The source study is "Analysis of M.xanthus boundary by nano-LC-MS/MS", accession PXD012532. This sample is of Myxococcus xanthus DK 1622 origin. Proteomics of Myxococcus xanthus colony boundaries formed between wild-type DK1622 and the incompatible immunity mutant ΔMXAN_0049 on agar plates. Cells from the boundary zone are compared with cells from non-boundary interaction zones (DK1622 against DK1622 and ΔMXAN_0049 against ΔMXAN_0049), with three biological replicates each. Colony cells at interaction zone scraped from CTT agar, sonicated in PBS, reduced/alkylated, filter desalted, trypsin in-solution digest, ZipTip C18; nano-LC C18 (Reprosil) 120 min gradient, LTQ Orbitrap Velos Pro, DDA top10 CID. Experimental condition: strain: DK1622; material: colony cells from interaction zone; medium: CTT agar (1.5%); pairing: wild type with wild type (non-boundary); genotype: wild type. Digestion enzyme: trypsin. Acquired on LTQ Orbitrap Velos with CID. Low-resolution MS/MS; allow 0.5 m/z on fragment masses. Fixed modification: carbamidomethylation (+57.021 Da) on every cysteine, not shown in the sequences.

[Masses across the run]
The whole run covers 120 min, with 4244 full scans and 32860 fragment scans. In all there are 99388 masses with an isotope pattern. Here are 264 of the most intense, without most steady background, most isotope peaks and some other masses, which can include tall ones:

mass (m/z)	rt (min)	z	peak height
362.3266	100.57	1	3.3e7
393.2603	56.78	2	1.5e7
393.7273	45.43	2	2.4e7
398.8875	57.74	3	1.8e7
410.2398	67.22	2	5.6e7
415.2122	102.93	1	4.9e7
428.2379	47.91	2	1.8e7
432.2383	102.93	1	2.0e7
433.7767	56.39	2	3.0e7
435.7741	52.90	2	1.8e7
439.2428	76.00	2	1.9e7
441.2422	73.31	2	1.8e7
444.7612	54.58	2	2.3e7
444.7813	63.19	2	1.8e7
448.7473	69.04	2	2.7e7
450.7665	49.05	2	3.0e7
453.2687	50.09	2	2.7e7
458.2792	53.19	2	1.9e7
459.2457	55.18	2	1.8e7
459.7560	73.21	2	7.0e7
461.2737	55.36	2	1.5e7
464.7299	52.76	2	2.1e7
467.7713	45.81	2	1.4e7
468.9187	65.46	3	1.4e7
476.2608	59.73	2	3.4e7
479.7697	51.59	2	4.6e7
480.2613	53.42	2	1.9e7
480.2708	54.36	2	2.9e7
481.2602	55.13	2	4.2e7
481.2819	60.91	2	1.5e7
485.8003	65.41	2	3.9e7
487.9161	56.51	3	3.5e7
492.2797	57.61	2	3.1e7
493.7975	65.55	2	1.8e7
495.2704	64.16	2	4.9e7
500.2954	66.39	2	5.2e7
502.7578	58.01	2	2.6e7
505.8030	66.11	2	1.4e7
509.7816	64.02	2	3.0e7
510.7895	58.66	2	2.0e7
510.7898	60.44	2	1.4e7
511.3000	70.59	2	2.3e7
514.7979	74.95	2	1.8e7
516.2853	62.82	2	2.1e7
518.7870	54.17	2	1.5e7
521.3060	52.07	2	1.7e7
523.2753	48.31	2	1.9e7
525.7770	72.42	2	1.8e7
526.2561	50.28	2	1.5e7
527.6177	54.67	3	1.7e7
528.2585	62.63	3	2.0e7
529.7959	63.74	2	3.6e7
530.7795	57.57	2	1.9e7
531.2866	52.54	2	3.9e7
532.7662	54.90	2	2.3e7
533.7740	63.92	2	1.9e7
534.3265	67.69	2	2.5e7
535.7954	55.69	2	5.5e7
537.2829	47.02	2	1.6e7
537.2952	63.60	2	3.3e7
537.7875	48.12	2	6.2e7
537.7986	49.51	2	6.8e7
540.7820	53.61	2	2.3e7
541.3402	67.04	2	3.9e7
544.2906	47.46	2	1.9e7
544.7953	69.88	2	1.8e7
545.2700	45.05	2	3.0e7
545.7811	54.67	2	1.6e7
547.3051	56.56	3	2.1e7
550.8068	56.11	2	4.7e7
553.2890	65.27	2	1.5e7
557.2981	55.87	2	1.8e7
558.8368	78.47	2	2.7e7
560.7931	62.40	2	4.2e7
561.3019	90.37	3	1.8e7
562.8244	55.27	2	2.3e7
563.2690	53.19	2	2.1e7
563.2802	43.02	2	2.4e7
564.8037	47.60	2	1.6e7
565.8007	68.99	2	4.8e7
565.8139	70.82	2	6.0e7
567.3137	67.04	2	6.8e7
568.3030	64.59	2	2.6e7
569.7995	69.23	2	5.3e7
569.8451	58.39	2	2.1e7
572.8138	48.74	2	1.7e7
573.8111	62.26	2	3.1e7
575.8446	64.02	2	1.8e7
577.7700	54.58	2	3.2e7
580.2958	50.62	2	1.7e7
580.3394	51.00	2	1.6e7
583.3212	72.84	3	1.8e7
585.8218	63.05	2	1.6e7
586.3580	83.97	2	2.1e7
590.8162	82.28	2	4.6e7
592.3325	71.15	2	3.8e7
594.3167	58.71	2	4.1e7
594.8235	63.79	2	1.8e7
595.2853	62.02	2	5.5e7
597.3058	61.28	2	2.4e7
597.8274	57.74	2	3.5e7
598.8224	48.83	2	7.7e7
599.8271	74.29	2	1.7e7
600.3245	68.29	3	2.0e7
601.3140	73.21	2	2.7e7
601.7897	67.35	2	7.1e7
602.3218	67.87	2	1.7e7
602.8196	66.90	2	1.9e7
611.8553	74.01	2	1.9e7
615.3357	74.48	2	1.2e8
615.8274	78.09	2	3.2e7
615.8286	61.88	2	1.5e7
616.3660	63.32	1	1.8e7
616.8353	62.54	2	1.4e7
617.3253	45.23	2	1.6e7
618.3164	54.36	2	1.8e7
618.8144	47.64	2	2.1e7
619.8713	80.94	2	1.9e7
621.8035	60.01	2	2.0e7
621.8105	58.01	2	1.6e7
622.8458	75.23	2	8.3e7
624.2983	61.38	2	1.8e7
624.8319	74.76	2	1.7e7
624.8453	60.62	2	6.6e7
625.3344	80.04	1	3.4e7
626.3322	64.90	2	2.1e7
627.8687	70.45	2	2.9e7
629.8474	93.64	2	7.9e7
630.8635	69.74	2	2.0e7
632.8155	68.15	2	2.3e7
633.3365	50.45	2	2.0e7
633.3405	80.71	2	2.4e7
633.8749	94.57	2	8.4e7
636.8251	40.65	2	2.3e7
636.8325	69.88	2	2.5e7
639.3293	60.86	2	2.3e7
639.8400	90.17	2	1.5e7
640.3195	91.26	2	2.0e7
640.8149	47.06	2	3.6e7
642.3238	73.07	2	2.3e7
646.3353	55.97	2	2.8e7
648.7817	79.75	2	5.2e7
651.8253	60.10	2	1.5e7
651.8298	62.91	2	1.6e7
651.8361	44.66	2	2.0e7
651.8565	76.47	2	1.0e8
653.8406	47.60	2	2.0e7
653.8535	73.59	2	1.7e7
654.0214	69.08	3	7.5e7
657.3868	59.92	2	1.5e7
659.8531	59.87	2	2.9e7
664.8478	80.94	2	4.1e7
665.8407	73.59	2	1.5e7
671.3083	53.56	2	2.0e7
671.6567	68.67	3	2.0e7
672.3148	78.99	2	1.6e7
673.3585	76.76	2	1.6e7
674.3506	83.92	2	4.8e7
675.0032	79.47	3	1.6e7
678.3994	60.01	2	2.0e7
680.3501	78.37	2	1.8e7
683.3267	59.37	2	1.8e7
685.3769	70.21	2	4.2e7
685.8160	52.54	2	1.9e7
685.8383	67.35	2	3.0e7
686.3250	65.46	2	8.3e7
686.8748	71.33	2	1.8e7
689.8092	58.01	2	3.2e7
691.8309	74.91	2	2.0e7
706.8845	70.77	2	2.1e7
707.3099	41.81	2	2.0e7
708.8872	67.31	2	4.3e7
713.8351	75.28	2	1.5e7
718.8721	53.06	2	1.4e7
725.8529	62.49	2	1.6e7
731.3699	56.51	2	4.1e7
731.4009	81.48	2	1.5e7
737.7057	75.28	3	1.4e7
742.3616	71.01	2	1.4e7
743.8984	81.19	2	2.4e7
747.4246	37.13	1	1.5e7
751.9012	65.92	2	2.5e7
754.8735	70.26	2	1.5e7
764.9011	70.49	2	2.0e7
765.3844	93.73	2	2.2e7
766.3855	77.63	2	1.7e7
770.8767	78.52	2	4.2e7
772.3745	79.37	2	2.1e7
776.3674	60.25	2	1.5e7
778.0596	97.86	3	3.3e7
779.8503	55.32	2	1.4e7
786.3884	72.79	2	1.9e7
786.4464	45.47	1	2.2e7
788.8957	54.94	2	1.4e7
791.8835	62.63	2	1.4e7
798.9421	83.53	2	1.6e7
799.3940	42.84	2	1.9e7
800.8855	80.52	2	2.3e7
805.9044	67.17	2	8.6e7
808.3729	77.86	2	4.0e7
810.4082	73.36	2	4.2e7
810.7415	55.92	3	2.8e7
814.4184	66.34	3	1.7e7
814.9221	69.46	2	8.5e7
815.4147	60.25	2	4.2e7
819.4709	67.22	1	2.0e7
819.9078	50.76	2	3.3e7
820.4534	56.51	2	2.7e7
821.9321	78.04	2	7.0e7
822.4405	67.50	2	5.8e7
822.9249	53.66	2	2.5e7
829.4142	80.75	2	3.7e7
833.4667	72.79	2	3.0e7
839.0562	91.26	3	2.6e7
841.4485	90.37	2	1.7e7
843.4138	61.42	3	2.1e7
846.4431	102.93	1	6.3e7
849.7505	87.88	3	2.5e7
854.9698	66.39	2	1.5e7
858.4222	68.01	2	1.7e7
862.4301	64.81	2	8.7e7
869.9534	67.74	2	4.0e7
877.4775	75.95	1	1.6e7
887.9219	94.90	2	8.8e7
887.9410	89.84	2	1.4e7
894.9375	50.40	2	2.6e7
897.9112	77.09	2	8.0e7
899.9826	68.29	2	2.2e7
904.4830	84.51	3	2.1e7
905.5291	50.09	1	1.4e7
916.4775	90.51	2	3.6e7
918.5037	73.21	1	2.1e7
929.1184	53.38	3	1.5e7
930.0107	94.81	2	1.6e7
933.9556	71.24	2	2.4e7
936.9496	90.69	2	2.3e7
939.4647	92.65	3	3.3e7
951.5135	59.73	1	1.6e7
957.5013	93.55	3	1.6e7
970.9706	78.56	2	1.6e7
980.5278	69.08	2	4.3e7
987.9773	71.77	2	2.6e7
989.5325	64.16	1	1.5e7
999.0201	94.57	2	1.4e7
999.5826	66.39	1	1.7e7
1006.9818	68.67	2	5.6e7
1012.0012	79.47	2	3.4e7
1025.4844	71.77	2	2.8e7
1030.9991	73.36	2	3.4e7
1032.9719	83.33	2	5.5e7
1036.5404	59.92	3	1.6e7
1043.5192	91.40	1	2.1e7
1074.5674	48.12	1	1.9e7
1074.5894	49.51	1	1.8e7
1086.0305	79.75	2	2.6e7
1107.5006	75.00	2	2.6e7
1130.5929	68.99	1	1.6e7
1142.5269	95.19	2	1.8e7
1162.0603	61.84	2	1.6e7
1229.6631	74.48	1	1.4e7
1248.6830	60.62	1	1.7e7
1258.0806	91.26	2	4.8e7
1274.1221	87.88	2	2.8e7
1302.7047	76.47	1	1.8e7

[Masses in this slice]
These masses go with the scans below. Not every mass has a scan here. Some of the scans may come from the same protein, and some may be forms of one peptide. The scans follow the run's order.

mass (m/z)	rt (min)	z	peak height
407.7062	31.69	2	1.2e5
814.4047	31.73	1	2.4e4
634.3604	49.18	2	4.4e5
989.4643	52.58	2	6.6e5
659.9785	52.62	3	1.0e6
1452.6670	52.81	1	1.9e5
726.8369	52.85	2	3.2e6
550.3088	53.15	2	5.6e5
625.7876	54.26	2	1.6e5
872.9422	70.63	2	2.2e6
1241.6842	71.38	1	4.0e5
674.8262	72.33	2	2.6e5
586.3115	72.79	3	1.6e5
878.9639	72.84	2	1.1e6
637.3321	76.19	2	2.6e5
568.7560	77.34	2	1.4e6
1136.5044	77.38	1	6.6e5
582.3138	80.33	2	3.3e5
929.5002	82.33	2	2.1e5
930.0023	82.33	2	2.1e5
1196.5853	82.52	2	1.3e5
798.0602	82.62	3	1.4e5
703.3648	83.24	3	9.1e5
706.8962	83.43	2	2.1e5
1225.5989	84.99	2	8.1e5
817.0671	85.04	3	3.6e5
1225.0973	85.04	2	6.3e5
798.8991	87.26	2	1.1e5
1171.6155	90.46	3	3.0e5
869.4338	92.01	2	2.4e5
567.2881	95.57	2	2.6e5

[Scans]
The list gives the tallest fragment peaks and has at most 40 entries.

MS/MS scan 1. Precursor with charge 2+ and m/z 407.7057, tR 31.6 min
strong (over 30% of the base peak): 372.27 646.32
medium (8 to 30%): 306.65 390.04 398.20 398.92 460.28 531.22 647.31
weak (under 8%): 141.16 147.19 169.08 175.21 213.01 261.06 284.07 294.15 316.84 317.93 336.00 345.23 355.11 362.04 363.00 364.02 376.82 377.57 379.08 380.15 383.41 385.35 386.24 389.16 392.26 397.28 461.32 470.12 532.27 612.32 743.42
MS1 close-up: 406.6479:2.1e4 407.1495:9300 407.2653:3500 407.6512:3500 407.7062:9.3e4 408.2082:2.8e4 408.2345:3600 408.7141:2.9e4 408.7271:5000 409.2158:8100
Likeliest peptide: APDADAVR 0.99
Source protein: DUF2914 domain-containing protein (MXAN_0703, Q1DEF2)
Fragment assignments: 175.21 is y1, 345.23 is y3, 460.28 is y4, 531.22 is y5, 646.32 is y6, 743.42 is y7, 372.27 is y7(2+), 169.08 is b2, 284.07 is b3, 355.11 is b4, 470.12 is b5, 141.16 is a2, 612.32 is a7, 398.92 is p-H2O(2+), 461.32 is y4 13C, 532.27 is y5 13C, 647.31 is y6 13C

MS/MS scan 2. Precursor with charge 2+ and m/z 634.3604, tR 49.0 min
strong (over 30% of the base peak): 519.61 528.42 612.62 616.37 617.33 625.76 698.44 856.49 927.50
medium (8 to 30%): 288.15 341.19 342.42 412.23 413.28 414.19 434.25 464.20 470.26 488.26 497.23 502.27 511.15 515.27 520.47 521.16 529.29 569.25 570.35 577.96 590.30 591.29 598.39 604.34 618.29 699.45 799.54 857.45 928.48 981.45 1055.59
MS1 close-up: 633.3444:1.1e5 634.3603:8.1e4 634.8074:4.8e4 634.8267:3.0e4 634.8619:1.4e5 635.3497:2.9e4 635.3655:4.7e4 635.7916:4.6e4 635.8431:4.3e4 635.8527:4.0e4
Likeliest peptide: LVQAGTPVFAHK 0.99
Source protein: Adenosylhomocysteinase (ahcY, Q1CY84)
Fragment assignments: 502.27 is y4, 698.44 is y6, 799.54 is y7, 856.49 is y8, 927.50 is y9, 464.20 is y9(2+), 1055.59 is y10, 528.42 is y10(2+), 577.96 is y11(2+), 341.19 is b3, 412.23 is b4, 570.35 is b6, 625.76 is p-H2O(2+), 699.45 is y6 13C, 857.45 is y8 13C, 928.48 is y9 13C

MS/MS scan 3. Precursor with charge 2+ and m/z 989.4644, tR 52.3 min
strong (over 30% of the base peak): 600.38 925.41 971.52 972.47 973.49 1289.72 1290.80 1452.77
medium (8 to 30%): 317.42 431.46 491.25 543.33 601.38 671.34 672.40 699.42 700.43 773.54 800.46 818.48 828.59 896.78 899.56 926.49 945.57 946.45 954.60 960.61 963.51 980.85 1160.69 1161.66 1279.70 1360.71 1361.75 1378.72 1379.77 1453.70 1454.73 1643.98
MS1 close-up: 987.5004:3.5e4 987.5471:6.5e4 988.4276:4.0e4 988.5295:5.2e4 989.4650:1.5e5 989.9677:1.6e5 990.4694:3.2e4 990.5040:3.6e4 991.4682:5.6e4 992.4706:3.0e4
Likeliest peptide: EGPNKYECTAEVGPEGIK 0.99
Source protein: DUF2914 domain-containing protein (MXAN_0703, Q1DEF2)
Fragment assignments: 317.42 is y3, 543.33 is y5, 600.38 is y6, 699.42 is y7, 828.59 is y8, 899.56 is y9, 1160.69 is y11, 1289.72 is y12, 1452.77 is y13, 896.78 is y16(2+), 925.41 is y17(2+), 818.48 is b7, 1279.70 is b11, 1378.72 is b12, 671.34 is b6-H2O, 800.46 is b7-H2O, 960.61 is b8-H2O, 1360.71 is b12-H2O, 980.85 is p-H2O(2+), 601.38 is y6 13C, 700.43 is y7 13C, 1161.66 is y11 13C, 1290.80 is y12 13C, 1361.75 is b12-H2O 13C, 1379.77 is b12 13C, 1453.70 is y13 13C

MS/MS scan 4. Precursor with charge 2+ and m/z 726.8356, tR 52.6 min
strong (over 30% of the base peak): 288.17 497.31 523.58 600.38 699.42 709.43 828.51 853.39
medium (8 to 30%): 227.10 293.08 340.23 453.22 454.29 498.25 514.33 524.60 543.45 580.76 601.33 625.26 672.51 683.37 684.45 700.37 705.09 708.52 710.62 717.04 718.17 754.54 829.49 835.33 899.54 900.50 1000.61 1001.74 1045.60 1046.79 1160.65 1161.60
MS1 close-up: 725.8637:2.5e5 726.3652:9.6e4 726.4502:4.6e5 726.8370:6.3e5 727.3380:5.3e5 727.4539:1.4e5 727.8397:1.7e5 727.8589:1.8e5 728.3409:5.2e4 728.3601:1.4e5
Against scan 3, the neutral mass is about 525.26 Da lighter. Shared peaks include that scan's y5, y6, y7, y8, y9 and y11. Moved by the same mass: that scan's b7 to 293.08 (b2 here), b12 to 853.39 (b7 here).
Likeliest peptide: YECTAEVGPEGIK 0.99
Source protein: DUF2914 domain-containing protein (MXAN_0703, Q1DEF2)
Fragment assignments: 543.45 is y5, 600.38 is y6, 699.42 is y7, 828.51 is y8, 899.54 is y9, 1000.61 is y10, 1160.65 is y11, 580.76 is y11(2+), 293.08 is b2, 453.22 is b3, 625.26 is b5, 853.39 is b7, 835.33 is b7-H2O, 601.33 is y6 13C, 700.37 is y7 13C, 829.49 is y8 13C, 900.50 is y9 13C, 1001.74 is y10 13C, 1161.60 is y11 13C

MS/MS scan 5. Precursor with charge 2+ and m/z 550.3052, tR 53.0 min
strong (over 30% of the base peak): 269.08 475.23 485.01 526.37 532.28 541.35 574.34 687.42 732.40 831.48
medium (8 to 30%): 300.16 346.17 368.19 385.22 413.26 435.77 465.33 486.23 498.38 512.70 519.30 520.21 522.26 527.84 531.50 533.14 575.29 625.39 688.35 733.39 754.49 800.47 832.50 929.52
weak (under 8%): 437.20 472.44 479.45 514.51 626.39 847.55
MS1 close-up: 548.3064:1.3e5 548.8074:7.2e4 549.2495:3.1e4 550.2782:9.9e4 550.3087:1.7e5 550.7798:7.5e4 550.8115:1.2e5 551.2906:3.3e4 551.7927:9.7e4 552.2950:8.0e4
Likeliest peptide: VAEILVENGR 0.99
Source protein: Biotin carboxyl carrier protein of acetyl-CoA carboxylase (accB, Q1D0B8)
Fragment assignments: 346.17 is y3, 475.23 is y4, 574.34 is y5, 687.42 is y6, 800.47 is y7, 929.52 is y8, 465.33 is y8(2+), 300.16 is b3, 413.26 is b4, 526.37 is b5, 625.39 is b6, 754.49 is b7, 385.22 is a4, 498.38 is a5, 541.35 is p-H2O(2+), 575.29 is y5 13C, 626.39 is b6 13C, 688.35 is y6 13C

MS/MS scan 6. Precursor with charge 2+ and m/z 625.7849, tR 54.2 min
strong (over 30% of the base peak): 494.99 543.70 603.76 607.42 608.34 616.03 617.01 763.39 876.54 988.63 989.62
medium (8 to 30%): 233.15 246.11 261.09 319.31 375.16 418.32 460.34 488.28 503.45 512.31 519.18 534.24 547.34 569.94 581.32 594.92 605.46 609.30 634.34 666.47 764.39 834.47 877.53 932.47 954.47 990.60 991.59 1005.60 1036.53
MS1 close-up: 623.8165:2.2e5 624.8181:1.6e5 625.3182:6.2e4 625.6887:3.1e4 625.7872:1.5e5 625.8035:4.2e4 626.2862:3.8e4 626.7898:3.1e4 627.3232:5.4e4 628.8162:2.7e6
Likeliest peptide: MNEIESEVSGR 0.99
Source protein: Biotin carboxyl carrier protein of acetyl-CoA carboxylase (accB, Q1D0B8)
Fragment assignments: 319.31 is y3, 418.32 is y4, 547.34 is y5, 634.34 is y6, 763.39 is y7, 876.54 is y8, 1005.60 is y9, 503.45 is y9(2+), 246.11 is b2, 375.16 is b3, 488.28 is b4, 932.47 is b8, 460.34 is a4, 617.01 is p-H2O(2+), 764.39 is y7 13C, 877.53 is y8 13C

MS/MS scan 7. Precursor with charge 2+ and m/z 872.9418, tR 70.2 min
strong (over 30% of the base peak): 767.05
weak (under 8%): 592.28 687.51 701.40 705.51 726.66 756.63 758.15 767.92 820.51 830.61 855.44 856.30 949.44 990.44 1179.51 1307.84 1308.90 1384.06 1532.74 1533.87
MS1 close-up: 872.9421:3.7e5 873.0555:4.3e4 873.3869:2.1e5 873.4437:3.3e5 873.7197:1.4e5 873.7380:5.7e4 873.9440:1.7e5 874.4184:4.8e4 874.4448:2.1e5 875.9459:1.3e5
Likeliest peptide: LVPQGDSVEDIMVQSK 0.90
Source protein: DUF2914 domain-containing protein (MXAN_0703, Q1DEF2)
Fragment assignments: 705.51 is y6, 820.51 is y7, 767.05 is y14(2+), 758.15 is y14-H2O(2+)

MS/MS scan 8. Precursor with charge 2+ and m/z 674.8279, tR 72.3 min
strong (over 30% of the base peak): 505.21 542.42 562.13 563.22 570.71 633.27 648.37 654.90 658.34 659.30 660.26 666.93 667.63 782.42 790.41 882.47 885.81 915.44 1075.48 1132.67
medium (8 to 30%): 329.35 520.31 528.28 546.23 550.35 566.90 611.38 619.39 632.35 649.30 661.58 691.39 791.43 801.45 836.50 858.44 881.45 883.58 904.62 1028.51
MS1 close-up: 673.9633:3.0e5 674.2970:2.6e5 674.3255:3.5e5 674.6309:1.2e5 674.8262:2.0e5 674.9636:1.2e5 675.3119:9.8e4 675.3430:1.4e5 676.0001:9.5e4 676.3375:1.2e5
Likeliest peptide: none found

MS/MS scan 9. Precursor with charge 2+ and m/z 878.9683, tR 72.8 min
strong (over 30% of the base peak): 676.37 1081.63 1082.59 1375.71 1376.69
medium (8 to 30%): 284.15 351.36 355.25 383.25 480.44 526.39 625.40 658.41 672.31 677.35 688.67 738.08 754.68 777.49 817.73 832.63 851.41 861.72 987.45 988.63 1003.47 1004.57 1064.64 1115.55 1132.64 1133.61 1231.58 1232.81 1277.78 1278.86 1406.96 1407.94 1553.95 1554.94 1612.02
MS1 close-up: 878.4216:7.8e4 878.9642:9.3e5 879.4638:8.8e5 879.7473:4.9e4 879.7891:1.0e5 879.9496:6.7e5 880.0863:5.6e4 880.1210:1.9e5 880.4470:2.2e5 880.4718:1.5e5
Against scan 5, the neutral mass is about 657.33 Da heavier. Shared peaks include that scan's b5, b6 and b7. Moved by the same mass: that scan's y3 to 1003.47 (y9 here), y4 to 1132.64 (y10 here), y5 to 1231.58 (y11 here).
Likeliest peptide: VAEILVENGRPVEFGQ 0.99
Source protein: Biotin carboxyl carrier protein of acetyl-CoA carboxylase (accB, Q1D0B8)
Fragment assignments: 351.36 is y3, 480.44 is y4, 676.37 is y6, 832.63 is y7, 1003.47 is y9, 1132.64 is y10, 1231.58 is y11, 526.39 is b5, 625.40 is b6, 754.68 is b7, 1081.63 is b10, 1277.78 is b12, 1406.96 is b13, 1553.95 is b14, 777.49 is b14(2+), 658.41 is y6-H2O, 1115.55 is y10-NH3, 851.41 is b8-NH3, 1064.64 is b10-NH3, 677.35 is y6 13C, 1004.57 is y9 13C, 1082.59 is b10 13C, 1133.61 is y10 13C, 1278.86 is b12 13C, 1407.94 is b13 13C, 1554.94 is b14 13C

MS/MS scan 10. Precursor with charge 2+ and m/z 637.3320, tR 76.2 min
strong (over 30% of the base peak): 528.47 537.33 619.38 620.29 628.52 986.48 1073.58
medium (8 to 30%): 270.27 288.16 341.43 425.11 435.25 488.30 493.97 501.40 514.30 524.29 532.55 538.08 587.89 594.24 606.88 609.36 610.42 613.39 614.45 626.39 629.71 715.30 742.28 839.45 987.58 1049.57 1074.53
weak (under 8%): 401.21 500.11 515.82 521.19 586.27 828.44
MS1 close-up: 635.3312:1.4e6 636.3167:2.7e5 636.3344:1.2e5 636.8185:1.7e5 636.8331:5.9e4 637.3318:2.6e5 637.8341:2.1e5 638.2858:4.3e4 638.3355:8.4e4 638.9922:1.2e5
Likeliest peptide: VTSPFVGTFYR 0.99
Source protein: Biotin carboxyl carrier protein of acetyl-CoA carboxylase (accB, Q1D0B8)
Fragment assignments: 586.27 is y4, 742.28 is y6, 986.48 is y8, 493.97 is y8(2+), 1073.58 is y9, 537.33 is y9(2+), 587.89 is y10(2+), 288.16 is b3, 626.39 is y5-NH3, 528.47 is y9-H2O(2+), 270.27 is b3-H2O, 514.30 is b5-H2O, 613.39 is b6-H2O, 628.52 is p-H2O(2+), 614.45 is b6-H2O 13C, 987.58 is y8 13C, 1074.53 is y9 13C

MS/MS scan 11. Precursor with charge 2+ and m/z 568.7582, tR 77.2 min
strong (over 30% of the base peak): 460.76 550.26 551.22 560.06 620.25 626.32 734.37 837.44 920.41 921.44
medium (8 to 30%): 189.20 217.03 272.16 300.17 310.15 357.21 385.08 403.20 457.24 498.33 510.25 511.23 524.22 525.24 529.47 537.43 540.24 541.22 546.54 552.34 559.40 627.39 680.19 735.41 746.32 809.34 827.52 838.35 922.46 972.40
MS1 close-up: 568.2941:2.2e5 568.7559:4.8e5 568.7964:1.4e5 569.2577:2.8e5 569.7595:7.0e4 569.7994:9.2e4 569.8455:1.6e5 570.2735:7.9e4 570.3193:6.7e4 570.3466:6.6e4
Likeliest peptide: DTWNYFYK 0.99
Source protein: DUF2914 domain-containing protein (MXAN_0703, Q1DEF2)
Fragment assignments: 310.15 is y2, 457.24 is y3, 620.25 is y4, 734.37 is y5, 920.41 is y6, 460.76 is y6(2+), 217.03 is b2, 403.20 is b3, 680.19 is b5, 385.08 is b3-H2O, 809.34 is b6-H2O, 972.40 is b7-H2O, 189.20 is a2, 560.06 is p-H2O(2+), 735.41 is y5 13C, 921.44 is y6 13C

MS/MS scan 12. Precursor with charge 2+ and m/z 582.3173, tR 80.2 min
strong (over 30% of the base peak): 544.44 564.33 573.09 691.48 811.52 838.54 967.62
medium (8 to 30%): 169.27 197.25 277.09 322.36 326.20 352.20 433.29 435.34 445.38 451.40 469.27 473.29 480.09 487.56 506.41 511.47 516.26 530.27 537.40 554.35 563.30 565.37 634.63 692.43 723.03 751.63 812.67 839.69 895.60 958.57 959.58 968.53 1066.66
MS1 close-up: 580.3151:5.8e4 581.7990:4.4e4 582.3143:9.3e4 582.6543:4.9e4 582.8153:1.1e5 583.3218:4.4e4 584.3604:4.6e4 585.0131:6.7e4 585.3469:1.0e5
Likeliest peptide: PVEFGQALFR 0.99
Source protein: Biotin carboxyl carrier protein of acetyl-CoA carboxylase (accB, Q1D0B8)
Fragment assignments: 322.36 is y2, 435.34 is y3, 506.41 is y4, 691.48 is y6, 838.54 is y7, 967.62 is y8, 1066.66 is y9, 197.25 is b2, 326.20 is b3, 473.29 is b4, 530.27 is b5, 169.27 is a2, 445.38 is a4, 573.09 is p-H2O(2+), 692.43 is y6 13C, 839.69 is y7 13C, 968.53 is y8 13C

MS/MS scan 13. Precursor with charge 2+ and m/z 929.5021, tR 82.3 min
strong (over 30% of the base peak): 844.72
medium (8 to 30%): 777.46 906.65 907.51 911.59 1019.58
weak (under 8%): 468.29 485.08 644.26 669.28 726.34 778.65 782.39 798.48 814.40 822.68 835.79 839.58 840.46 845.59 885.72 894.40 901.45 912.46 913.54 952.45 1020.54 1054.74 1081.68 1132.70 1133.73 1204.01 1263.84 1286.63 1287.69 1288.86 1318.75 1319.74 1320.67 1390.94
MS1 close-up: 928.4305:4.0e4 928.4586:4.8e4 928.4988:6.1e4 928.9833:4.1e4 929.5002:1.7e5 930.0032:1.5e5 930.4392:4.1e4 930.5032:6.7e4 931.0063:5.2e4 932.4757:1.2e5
Likeliest peptide: AVPSGQDALIEPVLASYK 0.99
Source protein: phosphoglycolate phosphatase (gph, Q1CX97)
Fragment assignments: 468.29 is y4, 777.46 is y7, 906.65 is y8, 1019.58 is y9, 1132.70 is y10, 1318.75 is y12, 844.72 is y16(2+), 726.34 is b8, 839.58 is b9, 952.45 is b10, 1081.68 is b11, 1390.94 is b14, 778.65 is y7 13C, 840.46 is b9 13C, 907.51 is y8 13C, 1020.54 is y9 13C, 1133.73 is y10 13C

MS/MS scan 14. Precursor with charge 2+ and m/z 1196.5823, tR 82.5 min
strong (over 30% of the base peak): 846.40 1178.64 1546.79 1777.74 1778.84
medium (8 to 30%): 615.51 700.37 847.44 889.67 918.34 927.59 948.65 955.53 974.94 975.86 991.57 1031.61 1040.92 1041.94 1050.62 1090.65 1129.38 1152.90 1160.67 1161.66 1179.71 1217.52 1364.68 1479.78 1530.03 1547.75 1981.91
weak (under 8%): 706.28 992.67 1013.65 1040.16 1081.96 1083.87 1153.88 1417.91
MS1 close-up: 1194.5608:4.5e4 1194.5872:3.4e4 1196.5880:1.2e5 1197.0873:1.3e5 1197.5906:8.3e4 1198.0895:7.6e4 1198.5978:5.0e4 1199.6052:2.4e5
Likeliest peptide: LVVVGFPSNDFGGQEPGSSEEIK 0.90
Source protein: Glutathione peroxidase (MXAN_2389, Q1D9R4)
Fragment assignments: 846.40 is y8, 1160.67 is y11, 1217.52 is y12, 1364.68 is y13, 1479.78 is y14, 1777.74 is y17, 889.67 is y17(2+), 1981.91 is y19, 991.57 is y19(2+), 1040.92 is y20(2+), 1090.65 is y21(2+), 615.51 is b6, 1417.91 is b14, 1546.79 is b15, 847.44 is y8 13C, 1161.66 is y11 13C, 1547.75 is b15 13C, 1778.84 is y17 13C

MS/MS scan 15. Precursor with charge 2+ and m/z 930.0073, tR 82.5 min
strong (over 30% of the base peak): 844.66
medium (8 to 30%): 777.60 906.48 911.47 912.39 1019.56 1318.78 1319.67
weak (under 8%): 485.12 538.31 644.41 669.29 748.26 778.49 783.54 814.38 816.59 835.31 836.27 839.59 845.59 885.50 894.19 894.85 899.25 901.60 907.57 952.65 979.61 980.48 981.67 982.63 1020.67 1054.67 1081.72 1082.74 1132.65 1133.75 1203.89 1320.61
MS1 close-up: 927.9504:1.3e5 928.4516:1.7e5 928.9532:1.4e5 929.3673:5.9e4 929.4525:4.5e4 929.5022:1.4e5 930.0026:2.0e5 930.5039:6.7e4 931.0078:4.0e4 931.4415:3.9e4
Likeliest peptide: AVPSGQDALIEPVLASYK isolated at M+1 0.90
Source protein: phosphoglycolate phosphatase (gph, Q1CX97)
Fragment assignments: 777.60 is y7, 906.48 is y8, 1019.56 is y9, 1132.65 is y10, 1203.89 is y11, 1318.78 is y12, 844.66 is y16(2+), 894.19 is y17(2+), 839.59 is b9, 952.65 is b10, 1081.72 is b11, 778.49 is y7 13C, 907.57 is y8 13C, 1020.67 is y9 13C, 1082.74 is b11 13C, 1133.75 is y10 13C

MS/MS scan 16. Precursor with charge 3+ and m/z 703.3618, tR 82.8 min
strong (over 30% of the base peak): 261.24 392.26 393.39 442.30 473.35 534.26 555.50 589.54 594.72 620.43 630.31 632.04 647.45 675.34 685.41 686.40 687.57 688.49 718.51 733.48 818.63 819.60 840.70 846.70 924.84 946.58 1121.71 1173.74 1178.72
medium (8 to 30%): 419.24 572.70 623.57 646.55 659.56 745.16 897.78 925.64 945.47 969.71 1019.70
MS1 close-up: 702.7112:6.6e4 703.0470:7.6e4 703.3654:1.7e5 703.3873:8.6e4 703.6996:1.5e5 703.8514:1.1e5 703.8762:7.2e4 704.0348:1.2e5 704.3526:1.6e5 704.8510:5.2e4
Likeliest peptide: WEEIKPQVDHIIFPDNK 0.90
Source protein: Adenosylhomocysteinase (ahcY, Q1CY84)
Fragment assignments: 261.24 is y2, 473.35 is y4, 620.43 is y5, 733.48 is y6, 846.70 is y7, 555.50 is y14(3+), 392.26 is b6(2+), 632.04 is b10(2+), 688.49 is b11(2+), 745.16 is b12(2+), 818.63 is b13(2+), 924.84 is b15(2+), 572.70 is b14-H2O(3+) or b14-NH3(3+)

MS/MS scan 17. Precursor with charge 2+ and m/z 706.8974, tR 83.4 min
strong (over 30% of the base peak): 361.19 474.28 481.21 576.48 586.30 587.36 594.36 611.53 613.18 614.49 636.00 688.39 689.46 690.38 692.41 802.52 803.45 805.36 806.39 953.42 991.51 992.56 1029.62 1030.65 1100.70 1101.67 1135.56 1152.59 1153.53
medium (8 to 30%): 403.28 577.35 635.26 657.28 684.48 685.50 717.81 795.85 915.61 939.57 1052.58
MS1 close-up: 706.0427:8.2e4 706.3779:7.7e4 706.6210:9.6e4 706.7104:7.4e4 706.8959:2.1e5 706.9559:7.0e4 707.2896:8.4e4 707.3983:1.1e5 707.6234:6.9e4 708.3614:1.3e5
Likeliest peptide: AAGLANLNTLIEGR 0.99
Source protein: Lipoprotein (MXAN_2837, Q1D8H5)
Fragment assignments: 361.19 is y3, 474.28 is y4, 587.36 is y5, 688.39 is y6, 802.52 is y7, 915.61 is y8, 1029.62 is y9, 1100.70 is y10, 636.00 is y12(2+), 611.53 is b7, 939.57 is b10, 1052.58 is b11, 803.45 is y7 13C, 1030.65 is y9 13C, 1101.67 is y10 13C

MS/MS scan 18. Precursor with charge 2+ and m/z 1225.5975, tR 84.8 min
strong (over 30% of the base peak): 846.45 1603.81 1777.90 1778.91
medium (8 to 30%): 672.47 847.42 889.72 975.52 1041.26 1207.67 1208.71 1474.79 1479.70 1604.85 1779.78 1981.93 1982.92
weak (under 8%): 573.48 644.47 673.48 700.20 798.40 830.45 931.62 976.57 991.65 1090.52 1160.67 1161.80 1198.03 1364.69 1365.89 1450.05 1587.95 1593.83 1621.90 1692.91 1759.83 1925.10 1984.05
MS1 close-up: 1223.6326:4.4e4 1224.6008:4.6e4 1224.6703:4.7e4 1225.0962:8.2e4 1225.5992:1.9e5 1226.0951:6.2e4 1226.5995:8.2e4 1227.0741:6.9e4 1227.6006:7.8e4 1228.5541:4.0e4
Likeliest peptide: GLVVVGFPSNDFGGQEPGSSEEIK isolated at M+1 0.90
Source protein: Glutathione peroxidase (MXAN_2389, Q1D9R4)
Fragment assignments: 846.45 is y8, 975.52 is y9, 1160.67 is y11, 1364.69 is y13, 1479.70 is y14, 1593.83 is y15, 1777.90 is y17, 889.72 is y17(2+), 1925.10 is y18, 1981.93 is y19, 991.65 is y19(2+), 1041.26 is y20(2+), 1090.52 is y21(2+), 672.47 is b7, 1474.79 is b15, 1603.81 is b16, 1759.83 is y17-H2O, 644.47 is a7, 673.48 is b7 13C, 847.42 is y8 13C, 976.57 is y9 13C, 1161.80 is y11 13C, 1365.89 is y13 13C, 1604.85 is b16 13C, 1778.91 is y17 13C, 1982.92 is y19 13C

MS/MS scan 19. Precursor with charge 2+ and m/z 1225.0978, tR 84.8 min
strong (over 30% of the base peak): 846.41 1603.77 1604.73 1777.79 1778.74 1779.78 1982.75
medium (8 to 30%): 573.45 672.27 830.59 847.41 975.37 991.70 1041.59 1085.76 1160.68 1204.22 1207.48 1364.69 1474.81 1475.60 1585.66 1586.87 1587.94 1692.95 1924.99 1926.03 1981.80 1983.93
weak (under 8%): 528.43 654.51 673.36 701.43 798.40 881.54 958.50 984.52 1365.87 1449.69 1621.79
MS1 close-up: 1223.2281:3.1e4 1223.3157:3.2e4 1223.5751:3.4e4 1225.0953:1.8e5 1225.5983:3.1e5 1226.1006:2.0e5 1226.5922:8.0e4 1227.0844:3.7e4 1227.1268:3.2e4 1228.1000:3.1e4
Relative to scan 14, this peptide measures about 57.03 Da heavier. Recurring here: scan 14's y8, y11, y13, y17, y19 and y19(2+). Moved by the same mass: scan 14's b6 to 672.27 (b7 here), b14 to 1474.81 (b15 here), b15 to 1603.77 (b16 here).
Likeliest peptide: GLVVVGFPSNDFGGQEPGSSEEIK 0.90
Source protein: Glutathione peroxidase (MXAN_2389, Q1D9R4)
Fragment assignments: 846.41 is y8, 975.37 is y9, 1160.68 is y11, 1364.69 is y13, 1777.79 is y17, 1924.99 is y18, 1981.80 is y19, 991.70 is y19(2+), 672.27 is b7, 1085.76 is b11, 1474.81 is b15, 1603.77 is b16, 958.50 is y9-NH3, 654.51 is b7-H2O, 1585.66 is b16-H2O, 673.36 is b7 13C, 847.41 is y8 13C, 1365.87 is y13 13C, 1604.73 is b16 13C, 1778.74 is y17 13C, 1926.03 is y18 13C, 1982.75 is y19 13C

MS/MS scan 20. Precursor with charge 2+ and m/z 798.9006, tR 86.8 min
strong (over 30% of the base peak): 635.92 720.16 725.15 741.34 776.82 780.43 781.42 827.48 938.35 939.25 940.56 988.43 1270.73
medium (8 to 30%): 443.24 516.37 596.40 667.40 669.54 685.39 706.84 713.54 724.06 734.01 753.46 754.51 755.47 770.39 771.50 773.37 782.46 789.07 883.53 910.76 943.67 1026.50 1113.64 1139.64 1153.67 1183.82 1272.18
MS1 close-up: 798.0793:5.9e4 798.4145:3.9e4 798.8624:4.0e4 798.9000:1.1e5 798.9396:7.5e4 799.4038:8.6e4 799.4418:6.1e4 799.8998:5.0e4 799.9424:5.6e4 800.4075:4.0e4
Likeliest peptide: ALSAADQLNYDLFR 0.90
Source protein: DUF885 domain-containing protein (MXAN_2860, Q1D8F2)
Fragment assignments: 713.54 is y5, 827.48 is y6, 940.56 is y7, 1183.82 is y9, 706.84 is y12(2+), 770.39 is b8, 753.46 is b8-NH3

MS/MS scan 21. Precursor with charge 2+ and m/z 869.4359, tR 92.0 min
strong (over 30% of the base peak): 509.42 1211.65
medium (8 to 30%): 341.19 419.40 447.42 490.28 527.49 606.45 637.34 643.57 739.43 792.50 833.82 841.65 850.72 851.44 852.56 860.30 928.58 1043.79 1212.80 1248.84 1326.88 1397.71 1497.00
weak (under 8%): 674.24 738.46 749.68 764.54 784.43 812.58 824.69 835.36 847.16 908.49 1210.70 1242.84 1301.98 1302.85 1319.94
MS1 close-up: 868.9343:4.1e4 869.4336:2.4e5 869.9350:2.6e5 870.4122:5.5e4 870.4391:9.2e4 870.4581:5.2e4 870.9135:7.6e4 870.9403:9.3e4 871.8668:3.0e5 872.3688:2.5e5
Likeliest peptide: QLVADPADSGFFAPFR 0.99
Source protein: DUF885 domain-containing protein (MXAN_2860, Q1D8F2)
Fragment assignments: 419.40 is y3, 490.28 is y4, 637.34 is y5, 784.43 is y6, 841.65 is y7, 928.58 is y8, 1043.79 is y9, 1211.65 is y11, 1326.88 is y12, 1397.71 is y13, 1497.00 is y14, 341.19 is b3, 527.49 is b5, 1248.84 is b12, 1319.94 is b13, 824.69 is y7-NH3, 509.42 is b5-H2O, 792.50 is b8-H2O, 1301.98 is b13-H2O, 606.45 is b6-H2O or y11(2+), 1212.80 is y11 13C

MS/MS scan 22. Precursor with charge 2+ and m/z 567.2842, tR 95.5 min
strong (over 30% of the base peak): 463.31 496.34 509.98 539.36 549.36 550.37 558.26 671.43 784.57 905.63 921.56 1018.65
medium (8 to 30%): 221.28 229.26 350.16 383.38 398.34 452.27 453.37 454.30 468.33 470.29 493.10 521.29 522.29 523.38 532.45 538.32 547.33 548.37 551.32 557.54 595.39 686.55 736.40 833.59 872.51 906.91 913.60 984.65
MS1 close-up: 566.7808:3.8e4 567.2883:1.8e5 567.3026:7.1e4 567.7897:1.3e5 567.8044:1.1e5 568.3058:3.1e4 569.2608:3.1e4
Likeliest peptide: GQVLCIIEAM 0.99
Source protein: Biotin carboxyl carrier protein of acetyl-CoA carboxylase (accB, Q1D0B8)
Fragment assignments: 221.28 is y2, 350.16 is y3, 463.31 is y4, 736.40 is y6, 398.34 is b4, 671.43 is b6, 784.57 is b7, 913.60 is b8, 984.65 is b9

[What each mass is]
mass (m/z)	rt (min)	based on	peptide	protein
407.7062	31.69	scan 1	APDADAVR	DUF2914 domain-containing protein (Q1DEF2)
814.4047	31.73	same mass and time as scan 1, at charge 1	APDADAVR	DUF2914 domain-containing protein (Q1DEF2)
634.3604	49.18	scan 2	LVQAGTPVFAHK	ahcY
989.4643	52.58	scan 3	EGPNKYECTAEVGPEGIK	DUF2914 domain-containing protein (Q1DEF2)
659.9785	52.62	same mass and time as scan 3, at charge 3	EGPNKYECTAEVGPEGIK	DUF2914 domain-containing protein (Q1DEF2)
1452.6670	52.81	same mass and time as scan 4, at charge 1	YECTAEVGPEGIK	DUF2914 domain-containing protein (Q1DEF2)
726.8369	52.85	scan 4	YECTAEVGPEGIK	DUF2914 domain-containing protein (Q1DEF2)
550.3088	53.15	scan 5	VAEILVENGR	accB
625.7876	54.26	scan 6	MNEIESEVSGR	accB
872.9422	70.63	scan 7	LVPQGDSVEDIMVQSK	DUF2914 domain-containing protein (Q1DEF2)
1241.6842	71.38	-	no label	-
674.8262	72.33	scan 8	no label	-
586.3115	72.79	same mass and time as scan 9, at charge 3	VAEILVENGRPVEFGQ	accB
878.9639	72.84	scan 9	VAEILVENGRPVEFGQ	accB
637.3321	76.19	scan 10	VTSPFVGTFYR	accB
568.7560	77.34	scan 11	DTWNYFYK	DUF2914 domain-containing protein (Q1DEF2)
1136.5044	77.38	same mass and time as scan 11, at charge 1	DTWNYFYK	DUF2914 domain-containing protein (Q1DEF2)
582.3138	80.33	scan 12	PVEFGQALFR	accB
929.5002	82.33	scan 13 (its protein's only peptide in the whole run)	AVPSGQDALIEPVLASYK	gph (rests on one peptide)
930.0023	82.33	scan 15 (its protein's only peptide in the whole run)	AVPSGQDALIEPVLASYK isolated at M+1	gph (rests on one peptide)
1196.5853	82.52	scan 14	LVVVGFPSNDFGGQEPGSSEEIK	Glutathione peroxidase (Q1D9R4)
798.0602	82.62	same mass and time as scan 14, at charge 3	LVVVGFPSNDFGGQEPGSSEEIK	Glutathione peroxidase (Q1D9R4)
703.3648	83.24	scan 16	WEEIKPQVDHIIFPDNK	ahcY
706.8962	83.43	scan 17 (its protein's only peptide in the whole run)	AAGLANLNTLIEGR	Lipoprotein (Q1D8H5) (rests on one peptide)
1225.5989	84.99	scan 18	GLVVVGFPSNDFGGQEPGSSEEIK isolated at M+1	Glutathione peroxidase (Q1D9R4)
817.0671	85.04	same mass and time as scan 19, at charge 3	GLVVVGFPSNDFGGQEPGSSEEIK	Glutathione peroxidase (Q1D9R4)
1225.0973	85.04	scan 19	GLVVVGFPSNDFGGQEPGSSEEIK	Glutathione peroxidase (Q1D9R4)
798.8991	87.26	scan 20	ALSAADQLNYDLFR	DUF885 domain-containing protein (Q1D8F2)
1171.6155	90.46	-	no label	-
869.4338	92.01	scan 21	QLVADPADSGFFAPFR	DUF885 domain-containing protein (Q1D8F2)
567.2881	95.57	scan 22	GQVLCIIEAM	accB

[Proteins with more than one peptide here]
- Scans 1, 3, 4, 7 and 11: 5 peptides of DUF2914 domain-containing protein (MXAN_0703, Q1DEF2). These scans cover residues 34-49, 69-86 and 98-113 of its 166 residues.
- Scans 2 and 16: 2 peptides of Adenosylhomocysteinase (ahcY, Q1CY84). These scans cover residues 97-108 and 361-377 of its 476 residues.
- Scans 5, 6, 9, 10, 12 and 22: 6 peptides of Biotin carboxyl carrier protein of acetyl-CoA carboxylase (accB, Q1D0B8). These scans cover residues 124-134, 153-162 and 165-195 of its 199 residues.
- Scans 14, 18 and 19: 2 peptides of Glutathione peroxidase (MXAN_2389, Q1D9R4). These scans cover residues 94-117 of its 196 residues.
- Scans 20 and 21: 2 peptides of DUF885 domain-containing protein (MXAN_2860, Q1D8F2). These scans cover residues 90-103 and 202-217 of its 606 residues.